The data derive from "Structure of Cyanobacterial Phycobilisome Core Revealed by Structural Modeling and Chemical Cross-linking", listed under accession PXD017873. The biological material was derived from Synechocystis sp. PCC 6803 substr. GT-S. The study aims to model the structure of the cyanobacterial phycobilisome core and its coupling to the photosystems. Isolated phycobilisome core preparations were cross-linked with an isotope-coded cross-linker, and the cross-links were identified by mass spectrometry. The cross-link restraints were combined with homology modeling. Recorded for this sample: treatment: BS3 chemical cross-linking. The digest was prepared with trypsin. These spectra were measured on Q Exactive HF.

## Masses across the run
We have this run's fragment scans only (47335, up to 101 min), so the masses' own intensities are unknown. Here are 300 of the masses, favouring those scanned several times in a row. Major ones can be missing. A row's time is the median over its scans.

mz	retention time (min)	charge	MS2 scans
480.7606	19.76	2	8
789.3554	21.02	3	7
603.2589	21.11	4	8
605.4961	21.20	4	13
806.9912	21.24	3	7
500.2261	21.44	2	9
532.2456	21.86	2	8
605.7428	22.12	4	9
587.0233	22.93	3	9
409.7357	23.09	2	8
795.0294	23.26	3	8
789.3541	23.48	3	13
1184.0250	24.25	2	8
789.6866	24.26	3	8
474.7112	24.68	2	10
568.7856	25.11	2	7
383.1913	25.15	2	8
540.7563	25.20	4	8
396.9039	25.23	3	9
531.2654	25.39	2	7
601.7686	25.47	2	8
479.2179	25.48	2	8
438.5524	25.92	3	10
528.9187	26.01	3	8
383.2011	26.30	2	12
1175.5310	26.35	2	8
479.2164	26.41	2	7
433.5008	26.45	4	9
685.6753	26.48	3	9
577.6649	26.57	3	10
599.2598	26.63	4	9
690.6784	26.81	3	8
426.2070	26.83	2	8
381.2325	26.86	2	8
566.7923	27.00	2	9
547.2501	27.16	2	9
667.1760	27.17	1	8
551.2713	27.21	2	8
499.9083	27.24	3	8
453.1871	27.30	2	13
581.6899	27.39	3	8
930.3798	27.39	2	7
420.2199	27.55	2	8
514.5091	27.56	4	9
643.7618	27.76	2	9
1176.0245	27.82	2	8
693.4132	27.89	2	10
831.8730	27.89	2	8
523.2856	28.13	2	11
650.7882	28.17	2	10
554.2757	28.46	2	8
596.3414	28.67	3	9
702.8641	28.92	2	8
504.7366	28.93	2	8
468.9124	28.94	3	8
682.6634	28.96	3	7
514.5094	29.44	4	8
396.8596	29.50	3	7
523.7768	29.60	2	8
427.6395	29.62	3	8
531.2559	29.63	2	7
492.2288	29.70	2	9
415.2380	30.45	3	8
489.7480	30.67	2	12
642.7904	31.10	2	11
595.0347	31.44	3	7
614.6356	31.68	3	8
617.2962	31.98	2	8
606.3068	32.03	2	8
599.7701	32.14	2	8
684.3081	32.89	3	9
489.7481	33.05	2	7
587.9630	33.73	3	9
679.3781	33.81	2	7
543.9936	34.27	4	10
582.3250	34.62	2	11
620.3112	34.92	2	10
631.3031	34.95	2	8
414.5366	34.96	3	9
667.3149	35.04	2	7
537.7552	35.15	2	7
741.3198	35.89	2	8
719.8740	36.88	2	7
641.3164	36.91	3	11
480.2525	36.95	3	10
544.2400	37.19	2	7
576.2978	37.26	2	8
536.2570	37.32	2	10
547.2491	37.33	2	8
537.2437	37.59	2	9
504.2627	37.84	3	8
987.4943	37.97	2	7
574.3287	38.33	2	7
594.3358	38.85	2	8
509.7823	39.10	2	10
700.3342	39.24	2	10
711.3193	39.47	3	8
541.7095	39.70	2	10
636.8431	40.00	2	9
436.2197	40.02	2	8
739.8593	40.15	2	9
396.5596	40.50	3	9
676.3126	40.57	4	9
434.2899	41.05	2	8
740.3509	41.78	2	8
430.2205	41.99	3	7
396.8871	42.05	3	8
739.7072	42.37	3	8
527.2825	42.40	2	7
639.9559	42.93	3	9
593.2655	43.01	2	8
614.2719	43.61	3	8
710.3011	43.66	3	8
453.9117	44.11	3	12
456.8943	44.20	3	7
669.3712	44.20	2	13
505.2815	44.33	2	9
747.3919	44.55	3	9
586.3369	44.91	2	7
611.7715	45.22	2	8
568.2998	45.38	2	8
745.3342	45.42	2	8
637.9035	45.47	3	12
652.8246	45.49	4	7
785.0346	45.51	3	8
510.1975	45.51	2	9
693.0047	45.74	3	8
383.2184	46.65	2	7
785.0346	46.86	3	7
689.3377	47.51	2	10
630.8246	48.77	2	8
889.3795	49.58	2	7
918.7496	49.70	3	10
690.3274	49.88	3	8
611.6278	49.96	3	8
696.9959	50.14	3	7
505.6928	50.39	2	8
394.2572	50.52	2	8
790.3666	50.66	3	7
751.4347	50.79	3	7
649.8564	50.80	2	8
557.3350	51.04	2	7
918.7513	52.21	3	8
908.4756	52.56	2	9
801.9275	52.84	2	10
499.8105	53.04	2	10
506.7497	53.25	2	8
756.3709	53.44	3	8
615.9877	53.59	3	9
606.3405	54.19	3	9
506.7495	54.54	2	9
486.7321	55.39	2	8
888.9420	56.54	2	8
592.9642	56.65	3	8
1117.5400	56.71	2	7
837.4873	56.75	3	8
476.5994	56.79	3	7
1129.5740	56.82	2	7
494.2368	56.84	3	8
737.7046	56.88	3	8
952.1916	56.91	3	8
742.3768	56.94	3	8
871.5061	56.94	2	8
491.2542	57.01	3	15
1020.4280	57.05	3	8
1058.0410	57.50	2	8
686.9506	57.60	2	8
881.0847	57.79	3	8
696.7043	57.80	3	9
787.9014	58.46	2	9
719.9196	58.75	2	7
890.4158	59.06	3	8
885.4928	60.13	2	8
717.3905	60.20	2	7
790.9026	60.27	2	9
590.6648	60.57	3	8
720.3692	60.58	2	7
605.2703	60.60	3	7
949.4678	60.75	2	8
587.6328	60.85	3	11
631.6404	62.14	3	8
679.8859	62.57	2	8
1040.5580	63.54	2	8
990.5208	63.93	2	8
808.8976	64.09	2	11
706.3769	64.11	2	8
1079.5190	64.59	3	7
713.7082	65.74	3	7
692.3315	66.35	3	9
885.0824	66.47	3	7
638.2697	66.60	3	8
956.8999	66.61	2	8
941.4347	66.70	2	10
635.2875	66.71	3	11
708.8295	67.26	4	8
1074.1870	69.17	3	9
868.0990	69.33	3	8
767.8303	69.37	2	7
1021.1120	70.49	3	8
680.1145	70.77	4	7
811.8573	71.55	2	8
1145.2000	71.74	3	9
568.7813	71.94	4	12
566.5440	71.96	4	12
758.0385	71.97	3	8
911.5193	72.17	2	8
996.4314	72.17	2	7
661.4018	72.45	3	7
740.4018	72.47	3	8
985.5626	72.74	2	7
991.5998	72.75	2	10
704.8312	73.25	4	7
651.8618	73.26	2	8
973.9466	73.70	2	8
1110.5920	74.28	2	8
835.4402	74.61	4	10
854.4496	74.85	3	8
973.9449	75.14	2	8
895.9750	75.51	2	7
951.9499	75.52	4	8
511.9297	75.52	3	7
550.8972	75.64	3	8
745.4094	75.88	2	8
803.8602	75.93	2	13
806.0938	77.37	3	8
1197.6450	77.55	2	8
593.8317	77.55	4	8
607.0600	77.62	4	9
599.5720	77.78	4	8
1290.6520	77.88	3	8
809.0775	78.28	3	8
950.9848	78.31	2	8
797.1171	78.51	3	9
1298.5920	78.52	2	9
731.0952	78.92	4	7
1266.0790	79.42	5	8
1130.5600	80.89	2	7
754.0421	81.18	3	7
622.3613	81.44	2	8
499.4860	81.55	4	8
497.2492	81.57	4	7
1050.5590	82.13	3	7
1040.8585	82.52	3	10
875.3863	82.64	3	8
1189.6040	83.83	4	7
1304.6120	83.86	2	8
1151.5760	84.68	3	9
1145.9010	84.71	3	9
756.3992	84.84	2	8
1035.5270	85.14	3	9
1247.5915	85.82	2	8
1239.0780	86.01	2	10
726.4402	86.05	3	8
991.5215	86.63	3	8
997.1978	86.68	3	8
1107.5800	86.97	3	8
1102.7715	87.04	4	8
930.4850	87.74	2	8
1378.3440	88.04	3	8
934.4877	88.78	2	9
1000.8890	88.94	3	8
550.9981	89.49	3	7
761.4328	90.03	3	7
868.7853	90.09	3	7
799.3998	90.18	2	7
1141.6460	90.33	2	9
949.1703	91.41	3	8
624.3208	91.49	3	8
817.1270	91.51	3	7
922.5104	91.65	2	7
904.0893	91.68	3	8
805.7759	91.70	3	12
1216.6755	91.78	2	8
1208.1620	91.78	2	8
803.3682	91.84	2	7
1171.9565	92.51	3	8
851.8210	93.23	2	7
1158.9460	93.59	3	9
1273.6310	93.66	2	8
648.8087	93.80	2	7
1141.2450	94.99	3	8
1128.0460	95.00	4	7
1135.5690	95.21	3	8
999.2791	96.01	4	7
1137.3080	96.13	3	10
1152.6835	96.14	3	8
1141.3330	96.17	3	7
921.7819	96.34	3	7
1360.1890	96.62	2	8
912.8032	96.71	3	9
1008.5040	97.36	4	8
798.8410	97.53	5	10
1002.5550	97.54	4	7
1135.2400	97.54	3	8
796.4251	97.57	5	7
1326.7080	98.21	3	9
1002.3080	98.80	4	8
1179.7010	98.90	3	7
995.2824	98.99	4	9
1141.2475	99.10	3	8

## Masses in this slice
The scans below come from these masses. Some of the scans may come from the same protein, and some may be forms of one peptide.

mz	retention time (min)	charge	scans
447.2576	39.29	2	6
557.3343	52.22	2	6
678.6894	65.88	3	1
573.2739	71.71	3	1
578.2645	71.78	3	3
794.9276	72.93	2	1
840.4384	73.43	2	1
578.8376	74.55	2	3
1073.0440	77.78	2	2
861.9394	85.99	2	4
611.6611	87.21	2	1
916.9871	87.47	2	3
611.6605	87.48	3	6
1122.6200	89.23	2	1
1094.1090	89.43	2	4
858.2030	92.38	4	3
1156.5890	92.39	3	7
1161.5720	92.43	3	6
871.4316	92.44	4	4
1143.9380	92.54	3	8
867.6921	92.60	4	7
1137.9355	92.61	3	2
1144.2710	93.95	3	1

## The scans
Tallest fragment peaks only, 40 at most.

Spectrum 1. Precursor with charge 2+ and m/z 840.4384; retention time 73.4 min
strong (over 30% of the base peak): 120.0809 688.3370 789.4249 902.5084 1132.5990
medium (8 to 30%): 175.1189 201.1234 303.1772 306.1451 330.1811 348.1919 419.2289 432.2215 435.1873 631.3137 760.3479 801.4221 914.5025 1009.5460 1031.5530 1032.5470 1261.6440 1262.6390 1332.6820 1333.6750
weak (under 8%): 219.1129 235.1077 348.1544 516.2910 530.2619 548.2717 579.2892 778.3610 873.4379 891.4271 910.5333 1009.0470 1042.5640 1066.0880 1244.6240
Peak annotations:
175.12 → y(1)+ +R
303.18 → y(2)+ +Q
432.22 → y(3)+ +E
579.29 → y(4)+ +F
789.42 → y(6)+ +PL
902.51 → y(7)+ +L
1031.55 → y(8)+ +E
1132.60 → y(9)+ +T
1261.64 → y(10)+ +E
1332.68 → y(11)+ +A
201.12 → b(2)+ +LS
348.19 → b(3)+ +F
419.23 → b(4)+ +A
548.27 → b(5)+ +E
778.36 → b(7)+ +TE
1244.62 → y(10)-NH3+
330.18 → b(3)-H2O+
530.26 → b(5)-H2O+
760.35 → b(7)-H2O+
873.44 → b(8)-H2O+
219.11 → int FA
235.11 → int SF
306.15 → int SFA
348.15 → int FAE
435.19 → int SFAE
120.08 → immonium F
1262.64 → y(10)+ 13C
1333.68 → y(11)+ 13C
What it could be:
  LSFAETELPLFEQR: very high

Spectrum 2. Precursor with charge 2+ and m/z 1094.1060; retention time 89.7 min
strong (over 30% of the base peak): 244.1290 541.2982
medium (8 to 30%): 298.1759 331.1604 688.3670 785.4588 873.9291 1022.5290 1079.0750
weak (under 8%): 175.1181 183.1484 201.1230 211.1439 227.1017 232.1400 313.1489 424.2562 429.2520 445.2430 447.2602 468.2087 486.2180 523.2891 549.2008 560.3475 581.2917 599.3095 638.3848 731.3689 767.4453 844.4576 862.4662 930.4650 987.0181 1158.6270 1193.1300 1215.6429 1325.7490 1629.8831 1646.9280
Peak annotations:
244.13 → y(2)+ +PQ
331.16 → y(3)+ +S
541.30 → y(5)+ +PL
688.37 → y(6)+ +F
1325.75 → y(12)+
447.26 → b(4)+
560.35 → b(5)+ +I
862.47 → b(8)+ +SSQ
1646.93 → b(15)+
227.10 → y(2)-NH3+
313.15 → y(3)-H2O+
523.29 → y(5)-H2O+
429.25 → b(4)-H2O+
844.46 → b(8)-H2O+
1629.88 → b(15)-NH3+
183.15 → int PL-CO
201.12 → int SL
211.14 → int PL
298.18 → int PLS
424.26 → int QPVV
445.24 → int FPLS
638.38 → int PVVQTL
What it could be:
  FVSLISSQPVVQTLFPLSPQ: high

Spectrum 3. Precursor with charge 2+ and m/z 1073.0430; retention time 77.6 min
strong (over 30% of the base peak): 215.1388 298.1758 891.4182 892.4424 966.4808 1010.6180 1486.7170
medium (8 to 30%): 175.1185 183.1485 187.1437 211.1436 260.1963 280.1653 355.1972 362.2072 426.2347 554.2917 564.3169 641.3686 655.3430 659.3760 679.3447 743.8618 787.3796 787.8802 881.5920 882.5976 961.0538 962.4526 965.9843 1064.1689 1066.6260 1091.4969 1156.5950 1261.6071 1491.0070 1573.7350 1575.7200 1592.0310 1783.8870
Peak annotations:
175.12 → y(1)+ +R
564.32 → y(4)+ +EIF
679.34 → y(5)+ +D
891.42 → y(7)+ +PD
962.45 → y(8)+ +A
1091.50 → y(9)+ +E
1261.61 → y(11)+ +GL
1486.72 → y(13)+ +PQ
743.86 → y(13)++
1573.74 → y(14)+ +S
787.38 → y(14)++
1783.89 → y(16)+ +PL
892.44 → y(16)++
965.98 → y(17)++ +F
215.14 → b(2)+ +TL
362.21 → b(3)+ +F
659.38 → b(6)+ +PLS
641.37 → b(6)-H2O+
187.14 → a(2)+
183.15 → int PL-CO
211.14 → int PL
280.17 → int PLS-H2O
298.18 → int PLS
426.23 → int LSPQ
787.88 → y(14)++ 13C
966.48 → y(17)++ 13C
What it could be:
  TLFPLSPQGLEAPDDEIFR: very high

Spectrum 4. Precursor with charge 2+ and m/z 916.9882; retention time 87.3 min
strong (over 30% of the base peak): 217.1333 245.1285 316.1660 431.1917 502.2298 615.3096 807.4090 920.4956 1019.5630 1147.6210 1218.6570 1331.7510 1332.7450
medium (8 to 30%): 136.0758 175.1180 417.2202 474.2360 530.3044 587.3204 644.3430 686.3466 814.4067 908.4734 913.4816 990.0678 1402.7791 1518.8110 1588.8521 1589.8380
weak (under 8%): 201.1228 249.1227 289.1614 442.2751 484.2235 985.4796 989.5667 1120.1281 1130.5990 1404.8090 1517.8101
Peak annotations:
175.12 → y(1)+ +R
289.16 → y(2)+ +N
417.22 → y(3)+ +Q
530.30 → y(4)+ +L
644.34 → y(5)+ +N
807.41 → y(6)+ +Y
920.50 → y(7)+ +L
1019.56 → y(8)+ +V
1147.62 → y(9)+ +Q
1218.66 → y(10)+ +A
1331.75 → y(11)+ +L
1402.78 → y(12)+ +A
1517.81 → y(13)+ +D
1588.85 → y(14)+ +A
245.13 → b(2)+ +PF
316.17 → b(3)+ +A
431.19 → b(4)+ +D
502.23 → b(5)+ +A
615.31 → b(6)+ +L
686.35 → b(7)+ +A
814.41 → b(8)+ +Q
913.48 → b(9)+ +V
1130.60 → y(9)-NH3+
484.22 → b(5)-H2O+
217.13 → a(2)+
474.24 → a(5)+
587.32 → a(6)+
908.47 → p-NH3++
136.08 → immonium Y
1332.75 → y(11)+ 13C
What it could be:
  PFADALAQVLYNLQNR: very high

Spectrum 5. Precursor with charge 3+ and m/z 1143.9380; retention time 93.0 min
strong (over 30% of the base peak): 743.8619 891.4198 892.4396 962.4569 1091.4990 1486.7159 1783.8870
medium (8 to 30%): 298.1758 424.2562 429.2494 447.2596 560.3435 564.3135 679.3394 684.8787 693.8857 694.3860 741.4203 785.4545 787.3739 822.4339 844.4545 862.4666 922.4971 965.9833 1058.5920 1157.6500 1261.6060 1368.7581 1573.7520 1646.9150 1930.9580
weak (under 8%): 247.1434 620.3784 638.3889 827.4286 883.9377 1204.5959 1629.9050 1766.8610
Against scan 2, this peptide measures about 1242.59 Da heavier. Shared peaks include scan 2's b(4)+, b(5)+, b(8)+ and b(15)+. Shifted by that mass: scan 2's y(2)+ to 1486.72 (y(13)+ here), y(3)+ to 1573.75 (y(14)+ here), y(5)+ to 1783.89 (y(16)+ here), y(6)+ to 1930.96 (y(17)+ here).
Peak annotations:
564.31 → y(4)+
679.34 → y(5)+ +D
891.42 → y(7)+ +PD
962.46 → y(8)+ +A
1091.50 → y(9)+ +E
1261.61 → y(11)+ +GL
1486.72 → y(13)+ +PQ
743.86 → y(13)++
1573.75 → y(14)+ +S
787.37 → y(14)++
1783.89 → y(16)+ +PL
892.44 → y(16)++
1930.96 → y(17)+ +F
965.98 → y(17)++
247.14 → b(2)+ +FV
447.26 → b(4)+ +SL
560.34 → b(5)+ +I
862.47 → b(8)+ +SSQ
1058.59 → b(10)+ +PV
1157.65 → b(11)+ +V
1646.92 → b(15)+
1766.86 → y(16)-NH3+
883.94 → y(16)-NH3++
429.25 → b(4)-H2O+
844.45 → b(8)-H2O+
1368.76 → b(13)-H2O+
298.18 → int PLS
424.26 → int QPVV
638.39 → int PVVQTL
What it could be:
  FVSLISSQPVVQTLFPLSPQGLEAPDDEIFR: very high

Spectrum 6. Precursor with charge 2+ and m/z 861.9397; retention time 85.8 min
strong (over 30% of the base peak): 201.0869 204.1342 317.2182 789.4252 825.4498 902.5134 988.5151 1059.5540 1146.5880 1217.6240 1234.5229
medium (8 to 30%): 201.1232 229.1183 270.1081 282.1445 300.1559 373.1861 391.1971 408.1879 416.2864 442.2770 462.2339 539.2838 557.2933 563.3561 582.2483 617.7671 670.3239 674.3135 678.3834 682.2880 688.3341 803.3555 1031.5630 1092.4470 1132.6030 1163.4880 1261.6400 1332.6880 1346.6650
Peak annotations: nothing assigned
What it could be: none found

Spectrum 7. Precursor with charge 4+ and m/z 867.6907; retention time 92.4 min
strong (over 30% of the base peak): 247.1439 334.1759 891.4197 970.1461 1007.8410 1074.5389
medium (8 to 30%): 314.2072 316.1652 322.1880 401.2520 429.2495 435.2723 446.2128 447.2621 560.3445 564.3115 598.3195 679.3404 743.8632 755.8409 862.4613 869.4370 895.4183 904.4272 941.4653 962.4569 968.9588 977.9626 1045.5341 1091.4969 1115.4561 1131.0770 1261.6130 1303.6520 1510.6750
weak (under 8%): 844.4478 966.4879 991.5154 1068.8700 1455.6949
Peak annotations: nothing assigned
What it could be: no peptide assigned

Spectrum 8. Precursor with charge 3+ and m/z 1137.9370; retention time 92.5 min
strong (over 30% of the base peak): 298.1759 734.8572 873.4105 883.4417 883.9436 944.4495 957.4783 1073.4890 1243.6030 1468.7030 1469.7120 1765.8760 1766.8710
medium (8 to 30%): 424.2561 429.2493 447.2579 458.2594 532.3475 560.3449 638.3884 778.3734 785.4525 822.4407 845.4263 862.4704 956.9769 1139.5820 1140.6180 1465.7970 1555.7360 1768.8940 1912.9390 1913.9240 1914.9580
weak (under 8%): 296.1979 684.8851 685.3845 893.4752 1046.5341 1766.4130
Peak annotations:
873.41 → y(7)+
944.45 → y(8)+ +A
1073.49 → y(9)+ +E
1243.60 → y(11)+ +GL
1468.70 → y(13)+ +PQ
734.86 → y(13)++
1555.74 → y(14)+ +S
778.37 → y(14)++
1765.88 → y(16)+ +PL
883.44 → y(16)++
1912.94 → y(17)+ +F
956.98 → y(17)++
447.26 → b(4)+
560.34 → b(5)+ +I
862.47 → b(8)+ +SSQ
429.25 → b(4)-H2O+
532.35 → a(5)+
296.20 → int PVV
298.18 → int PLS
424.26 → int QPVV
638.39 → int PVVQTL
883.94 → y(16)++ 13C
957.48 → y(17)++ 13C
1469.71 → y(13)+ 13C
1766.87 → y(16)+ 13C
What it could be:
  FVSLISSQPVVQTLFPLSPQGLEAPD(-18.01)DEIFR: very low
  FVSLISSQPVVQTLFPLSPQGLEAPDD(-18.01)EIFR: very low

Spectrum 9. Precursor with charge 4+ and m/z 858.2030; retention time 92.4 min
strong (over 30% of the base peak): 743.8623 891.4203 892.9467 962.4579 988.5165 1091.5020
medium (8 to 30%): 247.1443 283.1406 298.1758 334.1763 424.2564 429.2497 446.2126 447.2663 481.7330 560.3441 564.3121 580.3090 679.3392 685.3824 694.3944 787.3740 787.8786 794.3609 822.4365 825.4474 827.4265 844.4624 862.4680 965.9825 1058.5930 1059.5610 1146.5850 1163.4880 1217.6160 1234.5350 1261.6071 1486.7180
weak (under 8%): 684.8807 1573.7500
The same neutral mass as scan 5, at another charge. Shared peaks include that scan's y(8)+, y(9)+, y(11)+, y(13)+, y(13)++, y(14)+, y(14)++ and y(17)++.
Peak annotations:
564.31 → y(4)+
679.34 → y(5)+ +D
794.36 → y(6)+ +D
891.42 → y(7)+ +P
446.21 → y(7)++
962.46 → y(8)+ +A
481.73 → y(8)++
1091.50 → y(9)+ +E
1261.61 → y(11)+ +GL
1486.72 → y(13)+ +PQ
743.86 → y(13)++
1573.75 → y(14)+ +S
787.37 → y(14)++
965.98 → y(17)++ +FPL
247.14 → b(2)+ +FV
334.18 → b(3)+ +S
560.34 → b(5)+ +LI
862.47 → b(8)+ +SSQ
1058.59 → b(10)+ +PV
429.25 → b(4)-H2O+
844.46 → b(8)-H2O+
283.14 → int PQG
298.18 → int PLS
424.26 → int QPVV
580.31 → int PLSPQG
787.88 → y(14)++ 13C
What it could be:
  FVSLISSQPVVQTLFPLSPQGLEAPDDEIFR: very high

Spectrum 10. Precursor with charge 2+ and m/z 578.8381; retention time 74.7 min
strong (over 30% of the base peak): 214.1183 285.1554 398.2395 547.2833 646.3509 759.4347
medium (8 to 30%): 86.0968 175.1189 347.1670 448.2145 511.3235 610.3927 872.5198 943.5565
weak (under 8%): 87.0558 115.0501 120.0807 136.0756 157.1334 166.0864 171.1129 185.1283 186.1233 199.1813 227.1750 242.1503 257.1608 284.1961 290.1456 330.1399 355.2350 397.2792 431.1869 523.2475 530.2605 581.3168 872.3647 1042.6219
Peak annotations:
175.12 → y(1)+ +R
290.15 → y(2)+ +D
347.17 → y(3)+ +G
448.21 → y(4)+ +T
547.28 → y(5)+ +V
646.35 → y(6)+ +V
759.43 → y(7)+ +L
872.52 → y(8)+ +L
943.56 → y(9)+ +A
1042.62 → y(10)+ +V
115.05 → b(1)+ +(+43.01)-A
214.12 → b(2)+ +V
285.16 → b(3)+ +A
398.24 → b(4)+ +L
511.32 → b(5)+ +L
610.39 → b(6)+ +V
330.14 → y(3)-NH3+
431.19 → y(4)-NH3+
530.26 → y(5)-NH3+
87.06 → a(1)+
186.12 → a(2)+
257.16 → a(3)+
157.13 → int AL-CO
171.11 → int VA
185.13 → int AL
199.18 → int LL-CO
227.18 → int LL
284.20 → int VAL
397.28 → int VALL
86.10 → immonium L/I
What it could be:
  (+43.01)-AVALLVVTGDR: high

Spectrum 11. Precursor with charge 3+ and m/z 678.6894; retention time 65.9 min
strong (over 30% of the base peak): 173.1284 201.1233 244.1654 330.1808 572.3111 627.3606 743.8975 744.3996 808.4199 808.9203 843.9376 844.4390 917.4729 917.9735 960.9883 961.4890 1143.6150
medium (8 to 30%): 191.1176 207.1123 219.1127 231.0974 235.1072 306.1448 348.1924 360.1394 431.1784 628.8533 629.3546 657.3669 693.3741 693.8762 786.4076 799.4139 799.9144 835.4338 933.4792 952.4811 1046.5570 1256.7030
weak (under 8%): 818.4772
Relative to scan 1, this peptide measures about 354.18 Da heavier. Shared peaks include that scan's b(2)+ and b(3)+. Moved by the same mass: scan 1's y(2)+ to 657.37 (y(5)+ here), y(3)+ to 786.41 (y(6)+ here), y(4)+ to 933.48 (y(7)+ here), y(6)+ to 1143.62 (y(9)+ here), y(7)+ to 1256.70 (y(10)+ here).
Peak annotations:
244.17 → y(2)+ +PK
657.37 → y(5)+ +QRE
786.41 → y(6)+ +E
933.48 → y(7)+ +F
1046.56 → y(8)+ +L
1143.62 → y(9)+ +P
572.31 → y(9)++
1256.70 → y(10)+ +L
628.85 → y(10)++
693.37 → y(11)++ +E
743.90 → y(12)++ +T
808.42 → y(13)++ +E
843.94 → y(14)++ +A
917.47 → y(15)++ +F
960.99 → y(16)++ +S
201.12 → b(2)+ +LS
348.19 → b(3)+ +F
799.41 → y(13)-H2O++
952.48 → y(16)-NH3++
330.18 → b(3)-H2O+
173.13 → a(2)+
191.12 → int FA-CO
207.11 → int SF-CO
219.11 → int FA
231.10 → int ET
235.11 → int SF
306.14 → int SFA
360.14 → int ETE
431.18 → int AETE
629.35 → y(10)++ 13C
693.88 → y(11)++ 13C
744.40 → y(12)++ 13C
799.91 → y(13)-H2O++ 13C
808.92 → y(13)++ 13C
844.44 → y(14)++ 13C
917.97 → y(15)++ 13C
961.49 → y(16)++ 13C
What it could be:
  LSFAETELPLFEQREPK: very high

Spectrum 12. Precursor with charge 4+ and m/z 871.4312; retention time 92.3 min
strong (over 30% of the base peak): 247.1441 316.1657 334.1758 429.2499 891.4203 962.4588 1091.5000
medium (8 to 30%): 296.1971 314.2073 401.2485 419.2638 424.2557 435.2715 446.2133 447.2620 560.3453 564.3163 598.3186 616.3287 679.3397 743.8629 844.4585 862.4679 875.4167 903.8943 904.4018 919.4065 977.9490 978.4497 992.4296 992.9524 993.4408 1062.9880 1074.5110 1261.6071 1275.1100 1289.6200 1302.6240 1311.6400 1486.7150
Peak annotations: nothing assigned
What it could be: none found

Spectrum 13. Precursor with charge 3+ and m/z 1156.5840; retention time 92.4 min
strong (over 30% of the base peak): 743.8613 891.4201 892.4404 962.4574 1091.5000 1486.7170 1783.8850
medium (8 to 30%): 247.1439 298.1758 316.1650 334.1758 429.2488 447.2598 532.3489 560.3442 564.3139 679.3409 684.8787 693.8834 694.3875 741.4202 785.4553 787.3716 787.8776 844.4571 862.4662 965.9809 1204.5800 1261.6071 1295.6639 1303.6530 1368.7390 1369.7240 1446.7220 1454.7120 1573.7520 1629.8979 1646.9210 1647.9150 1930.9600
Peak annotations: nothing assigned
What it could be: unidentified

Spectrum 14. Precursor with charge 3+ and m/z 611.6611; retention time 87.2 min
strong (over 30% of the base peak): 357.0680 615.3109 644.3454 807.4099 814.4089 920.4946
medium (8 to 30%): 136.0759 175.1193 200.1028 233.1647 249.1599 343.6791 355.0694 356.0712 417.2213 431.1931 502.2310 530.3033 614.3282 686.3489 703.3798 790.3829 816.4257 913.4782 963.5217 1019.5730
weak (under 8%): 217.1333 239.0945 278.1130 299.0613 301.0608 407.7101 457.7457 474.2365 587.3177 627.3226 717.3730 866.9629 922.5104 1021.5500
The same neutral mass as scan 4, at another charge and at about the same time. Recurring here: scan 4's b(9)+, y(1)+, y(3)+, y(4)+, y(5)+, y(6)+, y(7)+ and y(8)+.
Peak annotations:
175.12 → y(1)+ +R
417.22 → y(3)+ +QN
530.30 → y(4)+ +L
644.35 → y(5)+ +N
807.41 → y(6)+ +Y
920.49 → y(7)+ +L
1019.57 → y(8)+ +V
431.19 → b(4)+
502.23 → b(5)+ +A
615.31 → b(6)+ +L
686.35 → b(7)+ +A
814.41 → b(8)+ +Q
913.48 → b(9)+ +V
627.32 → y(5)-NH3+
790.38 → y(6)-NH3+
217.13 → a(2)+
474.24 → a(5)+
587.32 → a(6)+
200.10 → int AQ
278.11 → int YN
136.08 → immonium Y
What it could be:
  PFADALAQVLYNLQNR: very high

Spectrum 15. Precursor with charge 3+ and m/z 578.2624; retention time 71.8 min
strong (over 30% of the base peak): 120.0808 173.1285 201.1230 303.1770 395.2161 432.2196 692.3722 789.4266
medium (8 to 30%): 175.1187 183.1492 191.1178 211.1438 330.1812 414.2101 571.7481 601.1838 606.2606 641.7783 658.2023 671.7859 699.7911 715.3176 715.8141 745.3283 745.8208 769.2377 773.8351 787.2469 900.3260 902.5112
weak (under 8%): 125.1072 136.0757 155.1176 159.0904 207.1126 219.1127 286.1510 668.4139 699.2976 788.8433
Relative to scan 1, the neutral mass is about 52.90 Da heavier. The peaks in common include scan 1's b(2)+, y(1)+, y(2)+, y(3)+, y(6)+ and y(7)+. Moved by the same mass: scan 1's b(5)+ to 601.18.
Peak annotations:
175.12 → y(1)+ +R
303.18 → y(2)+ +Q
432.22 → y(3)+ +E
692.37 → y(5)+ +LF
789.43 → y(6)+ +P
395.22 → y(6)++
902.51 → y(7)+ +L
201.12 → b(2)+ +LS
601.18 → b(5)+ +FAE(+52.91)
286.15 → y(2)-NH3+
414.21 → y(3)-H2O+
330.18 → b(3)-H2O+
173.13 → a(2)+
183.15 → int LP-CO
191.12 → int FA-CO
211.14 → int LP
219.11 → int FA
120.08 → immonium F
What it could be:
  LSFAETELPLFEQR plus an iron(III) ion in place of three protons (+52.911 Da), site not determined: high

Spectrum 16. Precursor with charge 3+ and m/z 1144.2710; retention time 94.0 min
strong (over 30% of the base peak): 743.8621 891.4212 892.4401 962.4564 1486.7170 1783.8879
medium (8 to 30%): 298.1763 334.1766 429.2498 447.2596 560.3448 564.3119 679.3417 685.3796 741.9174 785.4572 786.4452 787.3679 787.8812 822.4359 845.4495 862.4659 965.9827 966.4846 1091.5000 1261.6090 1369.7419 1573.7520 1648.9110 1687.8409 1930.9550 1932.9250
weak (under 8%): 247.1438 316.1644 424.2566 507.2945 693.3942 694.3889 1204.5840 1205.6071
Peak annotations:
564.31 → y(4)+
679.34 → y(5)+ +D
891.42 → y(7)+ +PD
962.46 → y(8)+ +A
1091.50 → y(9)+ +E
1204.58 → y(10)+ +L
1261.61 → y(11)+ +G
1486.72 → y(13)+ +PQ
743.86 → y(13)++
1573.75 → y(14)+ +S
1783.89 → y(16)+ +PL
892.44 → y(16)++
1930.96 → y(17)+ +F
965.98 → y(17)++
247.14 → b(2)+ +FV
334.18 → b(3)+ +S
447.26 → b(4)+ +L
560.34 → b(5)+ +I
862.47 → b(8)+ +SSQ
316.16 → b(3)-H2O+
429.25 → b(4)-H2O+
1369.74 → b(13)-NH3+
298.18 → int PLS
424.26 → int QPVV
966.48 → y(17)++ 13C
What it could be:
  FVSLISSQPVVQTLFPLSPQGLEAPDDEIFR isolated at M+1: high

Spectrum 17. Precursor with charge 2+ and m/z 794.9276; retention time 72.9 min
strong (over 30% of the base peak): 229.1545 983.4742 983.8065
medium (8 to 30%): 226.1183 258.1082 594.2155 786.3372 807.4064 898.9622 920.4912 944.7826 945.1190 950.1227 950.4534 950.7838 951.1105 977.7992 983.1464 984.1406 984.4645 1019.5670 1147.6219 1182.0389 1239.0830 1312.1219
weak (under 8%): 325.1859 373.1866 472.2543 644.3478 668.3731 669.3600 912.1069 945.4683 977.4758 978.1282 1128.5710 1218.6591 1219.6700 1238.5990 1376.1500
Compared with scan 14, the neutral mass is about 244.12 Da lighter. The peaks in common include scan 14's y(5)+, y(6)+, y(7)+ and y(8)+. Shifted by that mass: scan 14's b(5)+ to 258.11 (b(3)+ here), b(9)+ to 669.36 (b(7)+ here).
Peak annotations:
644.35 → y(5)+
807.41 → y(6)+ +Y
920.49 → y(7)+ +L
1019.57 → y(8)+ +V
1147.62 → y(9)+ +Q
1218.66 → y(10)+ +A
258.11 → b(3)+ +ADA
669.36 → b(7)+
1219.67 → y(10)+ 13C
What it could be:
  ADALAQVLYNLQNR: high

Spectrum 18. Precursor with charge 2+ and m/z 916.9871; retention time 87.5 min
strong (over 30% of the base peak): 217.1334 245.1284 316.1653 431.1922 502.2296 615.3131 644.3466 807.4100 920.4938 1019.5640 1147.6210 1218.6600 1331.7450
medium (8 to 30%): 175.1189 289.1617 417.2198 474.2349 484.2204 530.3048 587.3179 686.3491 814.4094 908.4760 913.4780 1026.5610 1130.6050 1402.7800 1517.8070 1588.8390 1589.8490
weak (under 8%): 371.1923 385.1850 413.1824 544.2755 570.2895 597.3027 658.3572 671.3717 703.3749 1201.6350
Same neutral mass as scan 14, at another charge and at about the same time. The peaks in common include that scan's b(9)+, y(1)+, y(3)+, y(4)+, y(5)+, y(6)+, y(7)+ and y(8)+.
Peak annotations:
175.12 → y(1)+ +R
289.16 → y(2)+ +N
417.22 → y(3)+ +Q
530.30 → y(4)+ +L
644.35 → y(5)+ +N
807.41 → y(6)+ +Y
920.49 → y(7)+ +L
1019.56 → y(8)+ +V
1147.62 → y(9)+ +Q
1218.66 → y(10)+ +A
1331.75 → y(11)+ +L
1402.78 → y(12)+ +A
1517.81 → y(13)+ +D
1588.84 → y(14)+ +A
245.13 → b(2)+ +PF
316.17 → b(3)+ +A
431.19 → b(4)+ +D
502.23 → b(5)+ +A
615.31 → b(6)+ +L
686.35 → b(7)+ +A
814.41 → b(8)+ +Q
913.48 → b(9)+ +V
1026.56 → b(10)+ +L
1130.61 → y(9)-NH3+
1201.64 → y(10)-NH3+
413.18 → b(4)-H2O+
484.22 → b(5)-H2O+
597.30 → b(6)-H2O+
217.13 → a(2)+
474.23 → a(5)+
587.32 → a(6)+
658.36 → a(7)+
908.48 → p-NH3++
371.19 → int ADAL
1589.85 → y(14)+ 13C
What it could be:
  PFADALAQVLYNLQNR: very high

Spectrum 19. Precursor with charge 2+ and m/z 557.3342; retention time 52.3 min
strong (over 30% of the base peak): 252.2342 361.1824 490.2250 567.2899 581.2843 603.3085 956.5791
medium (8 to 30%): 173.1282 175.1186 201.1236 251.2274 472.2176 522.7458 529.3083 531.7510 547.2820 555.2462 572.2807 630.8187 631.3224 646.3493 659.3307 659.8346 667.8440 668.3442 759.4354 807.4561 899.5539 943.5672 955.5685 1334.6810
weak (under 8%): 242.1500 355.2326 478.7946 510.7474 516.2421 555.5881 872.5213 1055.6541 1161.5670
Compared with scan 10, the neutral mass is about 43.01 Da lighter. The peaks in common include that scan's y(1)+, y(5)+, y(6)+, y(7)+, y(8)+ and y(9)+. Shifted by that mass: scan 10's b(3)+ to 242.15, b(4)+ to 355.23.
Peak annotations:
175.12 → y(1)+ +R
547.28 → y(5)+
646.35 → y(6)+ +V
759.44 → y(7)+ +L
872.52 → y(8)+ +L
943.57 → y(9)+ +A
242.15 → b(3)+ +AVA
355.23 → b(4)+ +L
What it could be:
  AVALLVVTGDR: high

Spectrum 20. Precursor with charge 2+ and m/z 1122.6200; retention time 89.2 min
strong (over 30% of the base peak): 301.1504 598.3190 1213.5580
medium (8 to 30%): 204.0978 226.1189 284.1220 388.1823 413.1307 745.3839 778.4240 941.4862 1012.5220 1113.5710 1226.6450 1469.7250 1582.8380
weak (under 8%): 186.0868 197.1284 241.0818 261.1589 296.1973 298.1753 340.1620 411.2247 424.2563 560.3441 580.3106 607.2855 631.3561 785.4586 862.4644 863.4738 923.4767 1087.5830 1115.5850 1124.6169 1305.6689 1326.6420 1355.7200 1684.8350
Against scan 2, this peptide measures about 57.03 Da heavier. The peaks in common include that scan's b(5)+ and b(8)+. Moved by the same mass: scan 2's y(2)+ to 301.15 (y(3)+ here), y(3)+ to 388.18 (y(4)+ here), y(5)+ to 598.32 (y(6)+ here), y(6)+ to 745.38 (y(7)+ here).
Peak annotations:
204.10 → y(2)+ +QG
301.15 → y(3)+ +P
388.18 → y(4)+ +S
598.32 → y(6)+ +PL
745.38 → y(7)+ +F
1087.58 → y(10)+ +QTL
560.34 → b(5)+
862.46 → b(8)+ +SSQ
186.09 → y(2)-H2O+
284.12 → y(3)-NH3+
580.31 → y(6)-H2O+
197.13 → int PV
226.12 → int QP
261.16 → int LF
296.20 → int PVV
298.18 → int PLS
424.26 → int QPVV
863.47 → b(8)+ 13C
What it could be:
  FVSLISSQPVVQTLFPLSPQG: high

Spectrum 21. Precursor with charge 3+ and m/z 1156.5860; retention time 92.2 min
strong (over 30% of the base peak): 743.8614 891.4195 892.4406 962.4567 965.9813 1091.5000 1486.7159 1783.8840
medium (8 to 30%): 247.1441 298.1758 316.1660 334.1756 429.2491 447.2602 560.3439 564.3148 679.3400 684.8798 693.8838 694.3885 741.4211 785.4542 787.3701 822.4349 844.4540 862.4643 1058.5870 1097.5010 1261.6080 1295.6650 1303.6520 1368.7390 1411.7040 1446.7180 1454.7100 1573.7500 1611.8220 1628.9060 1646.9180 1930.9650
Peak annotations: nothing assigned
What it could be: unassigned

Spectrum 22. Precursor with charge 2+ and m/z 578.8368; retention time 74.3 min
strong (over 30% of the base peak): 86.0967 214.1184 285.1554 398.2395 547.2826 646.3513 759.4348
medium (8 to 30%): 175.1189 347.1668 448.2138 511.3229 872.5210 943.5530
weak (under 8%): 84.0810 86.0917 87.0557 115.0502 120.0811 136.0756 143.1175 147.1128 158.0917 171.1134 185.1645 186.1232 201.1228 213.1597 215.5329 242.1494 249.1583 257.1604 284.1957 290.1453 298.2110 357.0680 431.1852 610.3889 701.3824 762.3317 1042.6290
Same precursor as scan 10 and at about the same time. Recurring here: scan 10's y(3)+, y(4)+, y(5)+, y(6)+, y(7)+, y(8)+, y(9)+ and y(10)+.
Peak annotations:
175.12 → y(1)+ +R
290.15 → y(2)+ +D
347.17 → y(3)+ +G
448.21 → y(4)+ +T
547.28 → y(5)+ +V
646.35 → y(6)+ +V
759.43 → y(7)+ +L
872.52 → y(8)+ +L
943.55 → y(9)+ +A
1042.63 → y(10)+ +V
115.05 → b(1)+ +(+43.01)-A
214.12 → b(2)+ +V
285.16 → b(3)+ +A
398.24 → b(4)+ +L
511.32 → b(5)+ +L
610.39 → b(6)+ +V
158.09 → y(1)-NH3+
431.19 → y(4)-NH3+
87.06 → a(1)+
186.12 → a(2)+
257.16 → a(3)+
143.12 → int VA-CO
171.11 → int VA
185.16 → int LV-CO
201.12 → int VT
213.16 → int LV
284.20 → int VAL
298.21 → int ALL
86.10 → immonium L/I
What it could be:
  (+43.01)-AVALLVVTGDR: high

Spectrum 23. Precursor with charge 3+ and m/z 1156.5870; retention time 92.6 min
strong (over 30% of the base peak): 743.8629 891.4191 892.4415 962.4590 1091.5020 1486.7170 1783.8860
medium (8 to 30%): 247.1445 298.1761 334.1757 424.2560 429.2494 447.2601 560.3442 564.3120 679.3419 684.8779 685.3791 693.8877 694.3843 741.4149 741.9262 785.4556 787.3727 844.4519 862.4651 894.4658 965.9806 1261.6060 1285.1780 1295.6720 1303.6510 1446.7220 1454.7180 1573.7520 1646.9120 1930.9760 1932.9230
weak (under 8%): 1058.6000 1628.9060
Peak annotations: nothing assigned
What it could be: unassigned

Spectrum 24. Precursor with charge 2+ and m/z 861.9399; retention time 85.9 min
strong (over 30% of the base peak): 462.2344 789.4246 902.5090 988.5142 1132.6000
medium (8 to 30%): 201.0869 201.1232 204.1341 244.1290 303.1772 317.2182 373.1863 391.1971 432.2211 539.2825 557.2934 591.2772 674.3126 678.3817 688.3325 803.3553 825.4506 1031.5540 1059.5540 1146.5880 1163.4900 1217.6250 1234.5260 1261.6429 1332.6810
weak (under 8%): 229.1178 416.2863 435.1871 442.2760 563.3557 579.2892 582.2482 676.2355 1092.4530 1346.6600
Compared with scan 1, the neutral mass is about 43.00 Da heavier. The peaks in common include scan 1's y(3)+, y(4)+, y(6)+, y(7)+, y(8)+, y(9)+, y(10)+ and y(11)+. Moved by the same mass: that scan's b(2)+ to 244.13, b(3)+ to 391.20, b(4)+ to 462.23, b(5)+ to 591.28.
Peak annotations:
303.18 → y(2)+ +QR
432.22 → y(3)+ +E
579.29 → y(4)+ +F
789.42 → y(6)+ +PL
902.51 → y(7)+ +L
1031.55 → y(8)+ +E
1132.60 → y(9)+ +T
1261.64 → y(10)+ +E
1332.68 → y(11)+ +A
244.13 → b(2)+ +(+43.01)-LS
391.20 → b(3)+ +F
462.23 → b(4)+ +A
591.28 → b(5)+ +E
373.19 → b(3)-H2O+
674.31 → b(6)-H2O+
803.36 → b(7)-H2O+
201.09 → int AE
435.19 → int SFAE
What it could be:
  (+43.01)-LSFAETELPLFEQR: high

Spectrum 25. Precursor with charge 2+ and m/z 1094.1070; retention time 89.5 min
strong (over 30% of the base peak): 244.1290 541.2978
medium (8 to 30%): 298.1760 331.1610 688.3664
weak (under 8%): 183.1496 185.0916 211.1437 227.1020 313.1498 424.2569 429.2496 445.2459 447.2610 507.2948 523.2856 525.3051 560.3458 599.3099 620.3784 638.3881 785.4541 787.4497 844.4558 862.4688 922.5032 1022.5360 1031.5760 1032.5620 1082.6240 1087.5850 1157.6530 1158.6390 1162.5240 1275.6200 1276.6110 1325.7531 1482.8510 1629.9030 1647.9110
Same precursor as scan 2 and at about the same time. Recurring here: that scan's b(4)+, b(5)+, b(8)+, y(2)+, y(3)+, y(5)+, y(6)+ and y(12)+.
Peak annotations:
244.13 → y(2)+ +PQ
331.16 → y(3)+ +S
541.30 → y(5)+ +PL
688.37 → y(6)+ +F
1325.75 → y(12)+
447.26 → b(4)+
560.35 → b(5)+ +I
862.47 → b(8)+ +SSQ
1157.65 → b(11)+ +PVV
227.10 → y(2)-NH3+
313.15 → y(3)-H2O+
523.29 → y(5)-H2O+
429.25 → b(4)-H2O+
844.46 → b(8)-H2O+
1629.90 → b(15)-NH3+
183.15 → int PL-CO
185.09 → int SP
211.14 → int PL
298.18 → int PLS
424.26 → int QPVV
445.25 → int FPLS
525.31 → int PVVQT
638.39 → int PVVQTL
What it could be:
  FVSLISSQPVVQTLFPLSPQ: high

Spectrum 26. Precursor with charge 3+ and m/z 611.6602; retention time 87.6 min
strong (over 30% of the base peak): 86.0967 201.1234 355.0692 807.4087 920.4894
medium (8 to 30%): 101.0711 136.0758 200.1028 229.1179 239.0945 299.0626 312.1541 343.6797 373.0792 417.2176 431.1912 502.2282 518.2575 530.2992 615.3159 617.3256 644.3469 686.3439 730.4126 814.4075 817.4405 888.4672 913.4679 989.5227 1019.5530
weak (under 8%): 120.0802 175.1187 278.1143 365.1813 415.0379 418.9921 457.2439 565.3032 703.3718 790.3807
The same neutral mass as scan 18, at another charge and at about the same time. The peaks in common include scan 18's b(9)+, y(1)+, y(3)+, y(4)+, y(5)+, y(6)+, y(7)+ and y(8)+.
Peak annotations:
175.12 → y(1)+ +R
417.22 → y(3)+ +QN
530.30 → y(4)+ +L
644.35 → y(5)+ +N
807.41 → y(6)+ +Y
920.49 → y(7)+ +L
1019.55 → y(8)+ +V
431.19 → b(4)+
502.23 → b(5)+ +A
615.32 → b(6)+ +L
686.34 → b(7)+ +A
814.41 → b(8)+ +Q
913.47 → b(9)+ +V
790.38 → y(6)-NH3+
200.10 → int AQ
278.11 → int YN
86.10 → immonium L/I
101.07 → immonium Q
120.08 → immonium F
136.08 → immonium Y
What it could be:
  PFADALAQVLYNLQNR: very high

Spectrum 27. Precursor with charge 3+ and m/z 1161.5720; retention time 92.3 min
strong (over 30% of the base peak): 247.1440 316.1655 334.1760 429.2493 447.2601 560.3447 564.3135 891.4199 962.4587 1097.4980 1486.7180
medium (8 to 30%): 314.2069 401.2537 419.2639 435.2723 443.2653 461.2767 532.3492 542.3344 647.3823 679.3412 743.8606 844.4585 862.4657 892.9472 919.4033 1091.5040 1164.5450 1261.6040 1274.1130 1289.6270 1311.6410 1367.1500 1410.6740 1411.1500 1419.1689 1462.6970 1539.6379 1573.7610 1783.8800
Peak annotations: nothing assigned
What it could be: no reliable match

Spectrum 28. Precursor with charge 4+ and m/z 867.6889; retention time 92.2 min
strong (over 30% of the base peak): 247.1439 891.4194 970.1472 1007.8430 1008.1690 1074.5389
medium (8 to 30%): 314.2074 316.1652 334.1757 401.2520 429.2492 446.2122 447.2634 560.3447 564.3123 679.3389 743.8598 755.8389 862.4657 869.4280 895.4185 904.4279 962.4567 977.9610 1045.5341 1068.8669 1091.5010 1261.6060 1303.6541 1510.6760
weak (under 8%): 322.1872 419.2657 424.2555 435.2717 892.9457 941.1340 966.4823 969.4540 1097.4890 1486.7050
Peak annotations: nothing assigned
What it could be: unknown

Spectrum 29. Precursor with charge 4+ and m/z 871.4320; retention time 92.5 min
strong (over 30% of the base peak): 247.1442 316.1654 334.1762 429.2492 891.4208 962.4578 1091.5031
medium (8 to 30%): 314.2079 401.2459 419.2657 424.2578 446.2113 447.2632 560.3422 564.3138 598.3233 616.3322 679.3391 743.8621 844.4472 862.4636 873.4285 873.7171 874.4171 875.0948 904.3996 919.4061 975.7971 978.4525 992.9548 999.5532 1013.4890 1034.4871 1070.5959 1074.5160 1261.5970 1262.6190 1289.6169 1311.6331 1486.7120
Peak annotations: nothing assigned
What it could be: no reliable match

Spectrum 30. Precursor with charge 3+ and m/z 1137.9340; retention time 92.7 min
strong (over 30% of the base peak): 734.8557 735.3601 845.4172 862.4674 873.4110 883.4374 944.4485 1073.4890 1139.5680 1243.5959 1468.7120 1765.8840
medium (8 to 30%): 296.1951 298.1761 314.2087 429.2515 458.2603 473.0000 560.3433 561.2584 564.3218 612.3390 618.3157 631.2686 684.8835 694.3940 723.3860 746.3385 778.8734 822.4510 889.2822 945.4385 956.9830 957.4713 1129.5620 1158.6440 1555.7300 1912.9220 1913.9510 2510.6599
Peak annotations:
564.32 → y(4)+
873.41 → y(7)+ +PD(-18.01)D
944.45 → y(8)+ +A
1073.49 → y(9)+ +E
1243.60 → y(11)+ +GL
1468.71 → y(13)+ +PQ
734.86 → y(13)++
1555.73 → y(14)+ +S
1765.88 → y(16)+ +PL
883.44 → y(16)++
1912.92 → y(17)+ +F
956.98 → y(17)++
560.34 → b(5)+
862.47 → b(8)+ +SSQ
429.25 → b(4)-H2O+
296.20 → int PVV
298.18 → int PLS
314.21 → int SLI
735.36 → y(13)++ 13C
What it could be:
  FVSLISSQPVVQTLFPLSPQGLEAPD(-18.01)DEIFR: very low
  FVSLISSQPVVQTLFPLSPQGLEAPDD(-18.01)EIFR: very low

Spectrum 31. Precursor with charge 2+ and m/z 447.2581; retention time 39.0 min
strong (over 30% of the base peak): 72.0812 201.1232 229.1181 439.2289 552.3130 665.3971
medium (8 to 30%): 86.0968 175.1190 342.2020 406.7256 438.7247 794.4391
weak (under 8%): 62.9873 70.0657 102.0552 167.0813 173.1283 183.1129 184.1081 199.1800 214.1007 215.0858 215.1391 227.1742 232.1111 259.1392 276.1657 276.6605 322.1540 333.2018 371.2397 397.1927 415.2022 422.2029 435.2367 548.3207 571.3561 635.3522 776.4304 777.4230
Peak annotations:
175.12 → y(1)+ +R
276.17 → y(2)+ +T
439.23 → y(3)+ +Y
552.31 → y(4)+ +I
276.66 → y(4)++
665.40 → y(5)+ +L
333.20 → y(5)++
794.44 → y(6)+ +E
229.12 → b(2)+ +VE
342.20 → b(3)+ +L
259.14 → y(2)-NH3+
422.20 → y(3)-NH3+
776.43 → y(6)-H2O+
201.12 → a(2)+
199.18 → int LI-CO
227.17 → int LI
72.08 → immonium V
86.10 → immonium L/I
102.06 → immonium E
What it could be:
  VELIYTR: very high

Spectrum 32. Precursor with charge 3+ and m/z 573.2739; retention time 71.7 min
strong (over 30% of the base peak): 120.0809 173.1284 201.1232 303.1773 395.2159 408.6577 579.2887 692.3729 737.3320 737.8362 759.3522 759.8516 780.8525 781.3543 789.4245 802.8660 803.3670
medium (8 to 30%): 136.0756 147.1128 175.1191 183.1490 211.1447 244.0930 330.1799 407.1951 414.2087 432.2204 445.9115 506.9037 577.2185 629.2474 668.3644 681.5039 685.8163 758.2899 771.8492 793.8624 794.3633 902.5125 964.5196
Compared with scan 1, the neutral mass is about 37.94 Da heavier. Recurring here: scan 1's b(2)+, y(1)+, y(2)+, y(3)+, y(4)+, y(6)+ and y(7)+.
Peak annotations:
175.12 → y(1)+ +R
303.18 → y(2)+ +Q
432.22 → y(3)+ +E
579.29 → y(4)+ +F
692.37 → y(5)+ +L
789.42 → y(6)+ +P
395.22 → y(6)++
902.51 → y(7)+ +L
685.82 → y(11)++
759.35 → y(12)++ +F
802.87 → y(13)++ +S
201.12 → b(2)+ +LS
414.21 → y(3)-H2O+
793.86 → y(13)-H2O++
330.18 → b(3)-H2O+
173.13 → a(2)+
183.15 → int LP-CO
211.14 → int LP
120.08 → immonium F
759.85 → y(12)++ 13C
794.36 → y(13)-H2O++ 13C
803.37 → y(13)++ 13C
What it could be:
  LSFAETELPLFEQR plus a calcium ion in place of two protons (+37.947 Da), site not determined: high

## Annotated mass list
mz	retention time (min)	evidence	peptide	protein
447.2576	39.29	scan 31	VELIYTR	atpG
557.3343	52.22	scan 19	AVALLVVTGDR	atpG
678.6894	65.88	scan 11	LSFAETELPLFEQREPK	atpG
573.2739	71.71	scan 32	LSFAETELPLFEQR and a calcium ion in place of two protons (+37.947 Da), position not fixed by the fragments	atpG
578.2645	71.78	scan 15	LSFAETELPLFEQR + an iron(III) ion in place of three protons (+52.911 Da) (site open)	atpG
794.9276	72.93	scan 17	ADALAQVLYNLQNR	atpG
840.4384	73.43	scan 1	LSFAETELPLFEQR	atpG
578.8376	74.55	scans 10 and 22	(+43.01)-AVALLVVTGDR	atpG
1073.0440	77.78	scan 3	TLFPLSPQGLEAPDDEIFR	atpG
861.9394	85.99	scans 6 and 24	(+43.01)-LSFAETELPLFEQR	atpG
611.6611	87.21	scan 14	PFADALAQVLYNLQNR	atpG
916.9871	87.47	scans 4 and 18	PFADALAQVLYNLQNR	atpG
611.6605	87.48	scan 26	PFADALAQVLYNLQNR	atpG
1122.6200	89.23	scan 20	FVSLISSQPVVQTLFPLSPQG	atpG
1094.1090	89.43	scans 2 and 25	FVSLISSQPVVQTLFPLSPQ	atpG
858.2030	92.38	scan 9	FVSLISSQPVVQTLFPLSPQGLEAPDDEIFR	atpG
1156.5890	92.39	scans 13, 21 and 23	not assigned	-
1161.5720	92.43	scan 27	not assigned	-
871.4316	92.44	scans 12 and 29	not assigned	-
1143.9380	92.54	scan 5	FVSLISSQPVVQTLFPLSPQGLEAPDDEIFR	atpG
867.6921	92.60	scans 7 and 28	not assigned	-
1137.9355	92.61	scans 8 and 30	FVSLISSQPVVQTLFPLSPQGLEAPD(-18.01)DEIFR (only a guess)	atpG, if the peptide is right
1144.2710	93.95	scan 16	FVSLISSQPVVQTLFPLSPQGLEAPDDEIFR isolated at M+1	atpG

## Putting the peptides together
- Scans 1, 2, 3, 4, 5, 9, 10, 11, 14, 15, 16, 17, 18, 19, 20, 22, 24, 25, 26, 31 and 32: 10 peptides of ATP synthase gamma chain (atpG, P17253). These scans cover residues 44-87 and 170-207 of its 314 residues. Scans 8 and 30 may belong here too.